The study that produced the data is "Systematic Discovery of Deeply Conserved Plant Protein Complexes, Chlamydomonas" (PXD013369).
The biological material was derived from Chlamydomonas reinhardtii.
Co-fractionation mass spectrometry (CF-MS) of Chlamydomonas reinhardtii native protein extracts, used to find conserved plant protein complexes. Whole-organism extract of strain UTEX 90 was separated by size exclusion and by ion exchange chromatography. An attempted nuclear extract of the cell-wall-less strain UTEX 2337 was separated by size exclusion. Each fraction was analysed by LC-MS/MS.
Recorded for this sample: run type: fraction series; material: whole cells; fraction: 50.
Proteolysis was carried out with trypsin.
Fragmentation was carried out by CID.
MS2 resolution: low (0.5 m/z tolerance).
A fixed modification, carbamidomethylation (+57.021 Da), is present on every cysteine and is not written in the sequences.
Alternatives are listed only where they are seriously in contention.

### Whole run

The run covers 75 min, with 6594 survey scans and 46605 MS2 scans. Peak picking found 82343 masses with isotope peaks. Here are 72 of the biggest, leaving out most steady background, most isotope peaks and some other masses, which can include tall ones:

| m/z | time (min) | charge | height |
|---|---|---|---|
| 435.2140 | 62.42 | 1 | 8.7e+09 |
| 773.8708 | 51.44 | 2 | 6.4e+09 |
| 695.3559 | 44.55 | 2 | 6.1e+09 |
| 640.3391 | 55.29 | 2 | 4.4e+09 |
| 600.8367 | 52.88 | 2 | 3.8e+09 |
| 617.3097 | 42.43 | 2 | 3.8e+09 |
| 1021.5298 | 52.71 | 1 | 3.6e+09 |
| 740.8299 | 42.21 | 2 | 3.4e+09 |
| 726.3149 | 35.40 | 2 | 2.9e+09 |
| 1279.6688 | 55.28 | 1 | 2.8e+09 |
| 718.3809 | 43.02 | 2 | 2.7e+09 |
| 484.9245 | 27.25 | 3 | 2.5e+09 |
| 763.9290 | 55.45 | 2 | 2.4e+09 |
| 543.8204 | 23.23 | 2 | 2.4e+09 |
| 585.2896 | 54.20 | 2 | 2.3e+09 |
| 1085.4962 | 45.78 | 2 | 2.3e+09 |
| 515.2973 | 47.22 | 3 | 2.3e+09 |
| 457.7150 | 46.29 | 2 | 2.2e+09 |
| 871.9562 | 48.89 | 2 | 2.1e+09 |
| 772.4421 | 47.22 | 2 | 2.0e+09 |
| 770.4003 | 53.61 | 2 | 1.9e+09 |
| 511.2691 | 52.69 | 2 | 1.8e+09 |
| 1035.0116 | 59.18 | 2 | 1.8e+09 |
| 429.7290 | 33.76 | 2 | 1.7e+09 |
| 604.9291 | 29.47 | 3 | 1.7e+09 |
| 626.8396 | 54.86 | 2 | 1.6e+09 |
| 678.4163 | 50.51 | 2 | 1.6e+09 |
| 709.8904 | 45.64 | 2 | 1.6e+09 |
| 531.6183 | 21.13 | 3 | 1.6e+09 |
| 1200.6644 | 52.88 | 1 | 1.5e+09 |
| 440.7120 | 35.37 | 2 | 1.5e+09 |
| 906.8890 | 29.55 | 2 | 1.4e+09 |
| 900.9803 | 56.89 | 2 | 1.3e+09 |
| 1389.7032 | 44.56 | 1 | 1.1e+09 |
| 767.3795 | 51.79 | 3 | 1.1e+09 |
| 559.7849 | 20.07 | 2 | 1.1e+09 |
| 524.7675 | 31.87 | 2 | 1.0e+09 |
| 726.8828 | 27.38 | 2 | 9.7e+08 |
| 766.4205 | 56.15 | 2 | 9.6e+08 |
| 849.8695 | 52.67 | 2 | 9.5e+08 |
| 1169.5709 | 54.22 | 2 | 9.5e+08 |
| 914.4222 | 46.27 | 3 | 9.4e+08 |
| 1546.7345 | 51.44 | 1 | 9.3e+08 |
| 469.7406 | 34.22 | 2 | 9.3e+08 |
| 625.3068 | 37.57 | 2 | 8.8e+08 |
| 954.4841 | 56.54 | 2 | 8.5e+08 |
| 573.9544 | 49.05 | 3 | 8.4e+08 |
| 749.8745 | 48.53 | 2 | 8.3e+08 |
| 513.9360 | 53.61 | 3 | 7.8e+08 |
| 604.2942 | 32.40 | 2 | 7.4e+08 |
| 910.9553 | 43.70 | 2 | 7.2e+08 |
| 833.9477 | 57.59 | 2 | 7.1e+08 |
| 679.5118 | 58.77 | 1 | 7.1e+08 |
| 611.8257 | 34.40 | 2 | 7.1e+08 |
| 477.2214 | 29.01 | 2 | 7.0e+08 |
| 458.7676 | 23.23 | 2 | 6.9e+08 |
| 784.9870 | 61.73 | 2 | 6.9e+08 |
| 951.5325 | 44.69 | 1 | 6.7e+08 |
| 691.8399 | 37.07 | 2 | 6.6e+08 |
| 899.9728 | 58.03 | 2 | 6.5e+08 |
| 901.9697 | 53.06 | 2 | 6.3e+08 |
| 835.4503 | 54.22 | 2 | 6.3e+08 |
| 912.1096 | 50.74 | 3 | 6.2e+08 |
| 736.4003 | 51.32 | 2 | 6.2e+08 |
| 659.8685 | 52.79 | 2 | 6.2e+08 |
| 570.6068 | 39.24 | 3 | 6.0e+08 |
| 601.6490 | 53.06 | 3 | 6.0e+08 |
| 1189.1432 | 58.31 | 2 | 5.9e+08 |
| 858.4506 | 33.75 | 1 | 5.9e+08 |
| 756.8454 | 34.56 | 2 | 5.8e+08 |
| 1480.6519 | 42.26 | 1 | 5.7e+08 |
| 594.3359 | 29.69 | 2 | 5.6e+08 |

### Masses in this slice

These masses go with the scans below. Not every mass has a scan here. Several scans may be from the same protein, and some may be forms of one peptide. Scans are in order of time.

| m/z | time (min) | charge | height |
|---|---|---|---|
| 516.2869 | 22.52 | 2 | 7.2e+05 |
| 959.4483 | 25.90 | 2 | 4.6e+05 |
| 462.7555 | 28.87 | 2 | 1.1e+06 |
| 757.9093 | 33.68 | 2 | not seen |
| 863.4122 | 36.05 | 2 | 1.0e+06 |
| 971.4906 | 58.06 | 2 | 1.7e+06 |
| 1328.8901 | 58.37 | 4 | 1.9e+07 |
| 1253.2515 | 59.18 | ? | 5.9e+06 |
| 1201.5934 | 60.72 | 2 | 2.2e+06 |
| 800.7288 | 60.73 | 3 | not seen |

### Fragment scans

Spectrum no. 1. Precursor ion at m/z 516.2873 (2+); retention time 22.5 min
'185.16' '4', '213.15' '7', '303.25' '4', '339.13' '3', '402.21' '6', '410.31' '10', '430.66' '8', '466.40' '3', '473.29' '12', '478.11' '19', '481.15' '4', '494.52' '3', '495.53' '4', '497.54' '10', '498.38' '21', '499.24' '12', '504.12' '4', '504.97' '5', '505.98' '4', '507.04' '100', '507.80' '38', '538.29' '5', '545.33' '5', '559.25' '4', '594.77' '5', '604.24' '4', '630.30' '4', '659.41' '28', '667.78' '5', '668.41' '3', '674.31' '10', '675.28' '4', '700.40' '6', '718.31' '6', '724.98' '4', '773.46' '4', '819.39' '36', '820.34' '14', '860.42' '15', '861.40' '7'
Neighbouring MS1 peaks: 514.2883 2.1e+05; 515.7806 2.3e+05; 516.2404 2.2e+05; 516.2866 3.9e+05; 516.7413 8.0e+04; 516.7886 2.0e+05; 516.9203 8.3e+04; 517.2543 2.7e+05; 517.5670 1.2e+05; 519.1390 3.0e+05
Best hit: IVTNMAVQR
How sure: confident
Alternatives: none in contention
Protein: RanBD1 domain-containing protein (CHLRE_15g641000v5, A0A2K3CWV1)
Matched peaks: 185.16: a2, 213.15: b2, 303.25: y2, 402.21: y3, 410.31: y7++ or b4-H2O, 473.29: y4, 507.04: precursor-H2O++, 559.25: b5, 604.24: y5, 630.30: b6, 718.31: y6, 819.39: y7, 820.34: y7 isotope

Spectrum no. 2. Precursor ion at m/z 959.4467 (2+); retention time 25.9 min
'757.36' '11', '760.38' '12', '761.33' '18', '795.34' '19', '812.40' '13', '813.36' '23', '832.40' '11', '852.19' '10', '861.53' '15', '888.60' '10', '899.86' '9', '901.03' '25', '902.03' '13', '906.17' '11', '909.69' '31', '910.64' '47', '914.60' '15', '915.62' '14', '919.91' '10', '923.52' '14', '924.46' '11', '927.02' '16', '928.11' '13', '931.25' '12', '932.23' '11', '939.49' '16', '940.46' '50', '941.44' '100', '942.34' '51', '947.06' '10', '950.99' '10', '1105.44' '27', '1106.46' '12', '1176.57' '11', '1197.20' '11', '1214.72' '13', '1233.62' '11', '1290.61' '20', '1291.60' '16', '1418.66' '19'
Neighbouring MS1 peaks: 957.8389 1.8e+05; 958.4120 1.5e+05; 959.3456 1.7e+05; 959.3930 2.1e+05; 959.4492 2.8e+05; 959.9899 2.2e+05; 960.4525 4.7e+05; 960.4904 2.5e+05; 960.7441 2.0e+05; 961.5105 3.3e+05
Best hit: GLVETGAGGAGSEAGSEAGQGR
How sure: probable
Alternatives: none in contention
Protein: O-fucosyltransferase family protein (CHLRE_08g361650v5, A0A2K3DGJ8)
Matched peaks: 760.38: y18++, 761.33: y8, 795.34: b10-H2O, 813.36: b10, 832.40: y9, 939.49: b12-H2O, 1105.44: y12, 1106.46: y12 isotope, 1176.57: y13, 1214.72: b15, 1233.62: y14, 1290.61: y15, 1291.60: y15 isotope, 1418.66: y17

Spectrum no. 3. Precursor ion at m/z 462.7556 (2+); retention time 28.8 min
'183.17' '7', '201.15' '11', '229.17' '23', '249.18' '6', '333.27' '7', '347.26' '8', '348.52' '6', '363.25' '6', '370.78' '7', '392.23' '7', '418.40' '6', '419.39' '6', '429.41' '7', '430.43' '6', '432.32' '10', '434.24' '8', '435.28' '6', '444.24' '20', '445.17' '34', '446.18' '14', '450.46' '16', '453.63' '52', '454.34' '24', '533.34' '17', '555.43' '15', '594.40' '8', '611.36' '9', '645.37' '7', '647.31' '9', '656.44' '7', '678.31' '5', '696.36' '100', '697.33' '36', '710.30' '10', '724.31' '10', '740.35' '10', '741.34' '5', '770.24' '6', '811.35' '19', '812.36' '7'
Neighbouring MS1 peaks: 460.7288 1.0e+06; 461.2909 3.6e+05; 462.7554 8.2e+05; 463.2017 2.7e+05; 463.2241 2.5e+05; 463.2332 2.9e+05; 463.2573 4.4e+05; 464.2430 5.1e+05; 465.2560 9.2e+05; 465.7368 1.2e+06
Best hit: LDYTVVSK
How sure: confident
Alternatives: none in contention
Protein: Uncharacterized protein (CHLRE_05g241100v5, A0A2K3DT80)
Matched peaks: 201.15: a2, 229.17: b2, 333.27: y3, 392.23: b3, 432.32: y4, 453.63: precursor-H2O++, 533.34: y5, 678.31: y6-H2O, 696.36: y6, 697.33: y6 isotope, 811.35: y7, 812.36: y7 isotope

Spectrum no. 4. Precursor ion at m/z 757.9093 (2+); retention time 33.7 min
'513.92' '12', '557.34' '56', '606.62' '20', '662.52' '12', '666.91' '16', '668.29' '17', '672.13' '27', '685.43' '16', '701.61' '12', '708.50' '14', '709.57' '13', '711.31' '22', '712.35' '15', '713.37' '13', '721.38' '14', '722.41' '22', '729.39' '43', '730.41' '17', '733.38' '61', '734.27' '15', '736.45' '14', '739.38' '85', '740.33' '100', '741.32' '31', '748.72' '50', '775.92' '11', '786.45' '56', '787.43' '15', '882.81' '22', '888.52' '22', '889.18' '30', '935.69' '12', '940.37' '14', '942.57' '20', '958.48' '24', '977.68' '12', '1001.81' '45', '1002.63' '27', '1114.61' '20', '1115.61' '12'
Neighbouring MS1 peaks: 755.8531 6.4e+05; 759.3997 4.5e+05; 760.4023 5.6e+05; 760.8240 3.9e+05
Best hit: ATVEGDGVTQPVTLK
How sure: confident
Alternatives: none in contention
Protein: Upf1 domain-containing protein (CHLRE_02g092500v5, A0A2K3E1C7)
Matched peaks: 557.34: y5, 672.13: y13++, 685.43: y6, 711.31: b8-H2O, 722.41: y14++, 729.39: b8, 730.41: b8 isotope, 748.72: precursor-H2O++, 786.45: y7, 787.43: y7 isotope, 940.37: b10-H2O, 942.57: y9, 958.48: b10, 1114.61: y11, 1115.61: y11 isotope

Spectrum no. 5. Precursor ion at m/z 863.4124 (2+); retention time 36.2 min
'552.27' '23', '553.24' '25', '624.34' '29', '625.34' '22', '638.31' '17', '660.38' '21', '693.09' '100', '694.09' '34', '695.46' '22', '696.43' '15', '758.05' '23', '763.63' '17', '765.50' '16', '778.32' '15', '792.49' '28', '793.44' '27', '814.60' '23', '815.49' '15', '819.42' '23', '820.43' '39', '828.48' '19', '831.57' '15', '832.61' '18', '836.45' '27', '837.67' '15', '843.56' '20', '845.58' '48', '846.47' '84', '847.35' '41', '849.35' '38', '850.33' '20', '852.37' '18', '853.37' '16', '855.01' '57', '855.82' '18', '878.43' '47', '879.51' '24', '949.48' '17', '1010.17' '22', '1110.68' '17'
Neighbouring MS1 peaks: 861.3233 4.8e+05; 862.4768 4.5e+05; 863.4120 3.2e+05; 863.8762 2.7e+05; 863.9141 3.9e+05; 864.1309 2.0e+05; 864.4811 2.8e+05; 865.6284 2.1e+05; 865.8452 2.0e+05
Best hit: VTGEETEQTIYAEAGK
How sure: possible
Alternatives: none in contention
Protein: RanBD1 domain-containing protein (CHLRE_15g641000v5, A0A2K3CWV1), if the peptide is right
Matched peaks: 638.31: y6, 763.63: y14++, 852.37: y8

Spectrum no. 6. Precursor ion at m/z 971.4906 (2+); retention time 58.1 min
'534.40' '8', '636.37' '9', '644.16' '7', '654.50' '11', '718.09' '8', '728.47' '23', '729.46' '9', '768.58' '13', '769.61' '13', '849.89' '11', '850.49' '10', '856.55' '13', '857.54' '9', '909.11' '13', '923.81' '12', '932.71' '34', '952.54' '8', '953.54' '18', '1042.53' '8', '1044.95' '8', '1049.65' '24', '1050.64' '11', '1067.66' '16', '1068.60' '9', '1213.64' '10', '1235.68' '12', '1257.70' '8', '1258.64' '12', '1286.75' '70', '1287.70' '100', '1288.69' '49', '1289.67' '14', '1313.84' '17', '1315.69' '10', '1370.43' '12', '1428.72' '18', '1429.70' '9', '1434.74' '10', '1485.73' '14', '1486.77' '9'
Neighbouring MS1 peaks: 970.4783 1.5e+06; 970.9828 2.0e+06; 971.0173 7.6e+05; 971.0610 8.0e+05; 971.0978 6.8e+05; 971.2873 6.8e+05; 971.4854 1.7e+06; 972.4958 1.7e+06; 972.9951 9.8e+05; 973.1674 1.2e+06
Best hit: DLNLDLSQWQPIVEDR as its M+1 isotope
How sure: probable
Alternatives: none in contention
Protein: Upf1 domain-containing protein (CHLRE_02g092500v5, A0A2K3E1C7)
Matched peaks: 728.47: y6, 729.46: y6 isotope, 856.55: y7, 857.54: y7 isotope, 1042.53: y8, 1067.66: b9-H2O, 1068.60: b9-H2O isotope, 1213.64: b10, 1257.70: y10, 1485.73: y12, 1486.77: y12 isotope

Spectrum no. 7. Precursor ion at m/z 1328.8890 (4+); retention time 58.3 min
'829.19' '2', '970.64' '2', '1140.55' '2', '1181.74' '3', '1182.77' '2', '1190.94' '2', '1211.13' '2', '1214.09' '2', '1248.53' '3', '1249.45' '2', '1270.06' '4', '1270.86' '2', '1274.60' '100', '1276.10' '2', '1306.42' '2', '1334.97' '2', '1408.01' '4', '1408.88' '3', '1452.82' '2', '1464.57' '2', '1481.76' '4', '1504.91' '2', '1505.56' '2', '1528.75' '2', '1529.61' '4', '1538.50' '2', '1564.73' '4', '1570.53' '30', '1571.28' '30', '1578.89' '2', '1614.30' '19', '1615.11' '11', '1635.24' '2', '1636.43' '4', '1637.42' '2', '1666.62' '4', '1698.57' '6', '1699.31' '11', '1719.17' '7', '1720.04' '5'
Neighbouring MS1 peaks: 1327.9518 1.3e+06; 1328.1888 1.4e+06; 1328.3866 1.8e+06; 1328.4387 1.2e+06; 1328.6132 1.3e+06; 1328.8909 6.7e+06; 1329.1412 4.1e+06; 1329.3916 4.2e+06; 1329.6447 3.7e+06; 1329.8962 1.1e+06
Best hit: no confident match

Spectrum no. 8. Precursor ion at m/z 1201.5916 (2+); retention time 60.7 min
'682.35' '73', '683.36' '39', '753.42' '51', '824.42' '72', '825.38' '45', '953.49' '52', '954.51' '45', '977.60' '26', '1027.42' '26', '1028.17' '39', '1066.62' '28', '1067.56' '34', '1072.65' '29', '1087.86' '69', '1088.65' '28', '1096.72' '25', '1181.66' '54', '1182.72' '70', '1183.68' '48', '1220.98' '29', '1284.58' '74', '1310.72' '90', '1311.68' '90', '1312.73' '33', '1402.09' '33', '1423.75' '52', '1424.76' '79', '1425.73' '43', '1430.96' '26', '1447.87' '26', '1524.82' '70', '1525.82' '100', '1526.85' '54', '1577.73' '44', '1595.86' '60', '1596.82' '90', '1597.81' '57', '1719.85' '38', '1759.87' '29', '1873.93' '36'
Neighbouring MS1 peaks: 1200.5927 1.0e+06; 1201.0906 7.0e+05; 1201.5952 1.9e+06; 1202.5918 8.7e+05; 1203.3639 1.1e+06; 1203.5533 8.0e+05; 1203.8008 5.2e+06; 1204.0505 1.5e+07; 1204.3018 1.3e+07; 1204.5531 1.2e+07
Best hit: LLWDGGYATLEDLEAASYSGLR as its M+2 isotope
How sure: confident
Alternatives: none in contention
Protein: SAM domain-containing protein (CHLRE_10g465200v5, A0A2K3DC69)
Matched peaks: 682.35: y6, 683.36: y6 isotope, 753.42: y7, 824.42: y8, 825.38: y8 isotope, 953.49: y9, 977.60: b9, 1066.62: y10, 1072.65: b10-H2O, 1087.86: y20++, 1181.66: y11, 1310.72: y12, 1311.68: y12 isotope, 1423.75: y13, 1447.87: b13, 1524.82: y14, 1595.86: y15

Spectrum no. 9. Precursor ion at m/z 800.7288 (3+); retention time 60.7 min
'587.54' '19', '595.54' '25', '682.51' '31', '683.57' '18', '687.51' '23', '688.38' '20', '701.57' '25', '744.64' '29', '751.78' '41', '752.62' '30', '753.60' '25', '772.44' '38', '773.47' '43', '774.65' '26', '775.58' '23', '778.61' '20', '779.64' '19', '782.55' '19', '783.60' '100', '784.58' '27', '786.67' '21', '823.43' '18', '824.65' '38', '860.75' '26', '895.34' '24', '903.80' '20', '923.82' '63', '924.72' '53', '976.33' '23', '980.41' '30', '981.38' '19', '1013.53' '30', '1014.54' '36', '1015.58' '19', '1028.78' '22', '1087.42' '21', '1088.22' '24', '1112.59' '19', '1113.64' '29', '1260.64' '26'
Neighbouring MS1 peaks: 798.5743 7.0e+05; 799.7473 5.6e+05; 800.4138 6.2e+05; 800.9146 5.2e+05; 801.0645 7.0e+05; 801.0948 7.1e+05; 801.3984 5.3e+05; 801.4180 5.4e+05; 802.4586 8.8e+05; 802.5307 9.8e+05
Best hit: LLWDGGYATLEDLEAASYSGLR
How sure: possible
Alternatives: none in contention
Protein: SAM domain-containing protein (CHLRE_10g465200v5, A0A2K3DC69), if the peptide is right
Matched peaks: 595.54: y5, 682.51: y6, 824.65: y8 or b15++, 903.80: b17++, 976.33: b18-H2O++, 1028.78: b19++, 1113.64: b21++

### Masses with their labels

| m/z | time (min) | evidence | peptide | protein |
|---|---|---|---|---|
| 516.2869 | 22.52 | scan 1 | IVTNMAVQR | RanBD1 domain-containing protein (A0A2K3CWV1) |
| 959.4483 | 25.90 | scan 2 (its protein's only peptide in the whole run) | GLVETGAGGAGSEAGSEAGQGR | O-fucosyltransferase family protein (A0A2K3DGJ8) (rests on one peptide) |
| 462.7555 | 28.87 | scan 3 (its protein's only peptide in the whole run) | LDYTVVSK | Uncharacterized protein (A0A2K3DT80) (rests on one peptide) |
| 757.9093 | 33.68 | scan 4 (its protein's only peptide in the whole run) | ATVEGDGVTQPVTLK | Upf1 domain-containing protein (A0A2K3E1C7) (rests on one peptide) |
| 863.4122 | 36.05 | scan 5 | VTGEETEQTIYAEAGK (uncertain) | RanBD1 domain-containing protein (A0A2K3CWV1), if the peptide is right |
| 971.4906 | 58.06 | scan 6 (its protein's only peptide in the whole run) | DLNLDLSQWQPIVEDR as its M+1 isotope | Upf1 domain-containing protein (A0A2K3E1C7) (rests on one peptide) |
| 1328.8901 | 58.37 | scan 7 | unlabelled | - |
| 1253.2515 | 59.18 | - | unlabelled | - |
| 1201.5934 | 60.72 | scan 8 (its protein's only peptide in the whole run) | LLWDGGYATLEDLEAASYSGLR as its M+2 isotope | SAM domain-containing protein (A0A2K3DC69) (rests on one peptide) |
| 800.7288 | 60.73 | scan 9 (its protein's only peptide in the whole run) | LLWDGGYATLEDLEAASYSGLR (uncertain) | SAM domain-containing protein (A0A2K3DC69), if the peptide is right (rests on one peptide) |

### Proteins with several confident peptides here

- Scans 4 and 6: 2 peptides of Upf1 domain-containing protein (CHLRE_02g092500v5, A0A2K3E1C7). These scans cover residues 217-232 and 280-294 of its 1199 residues.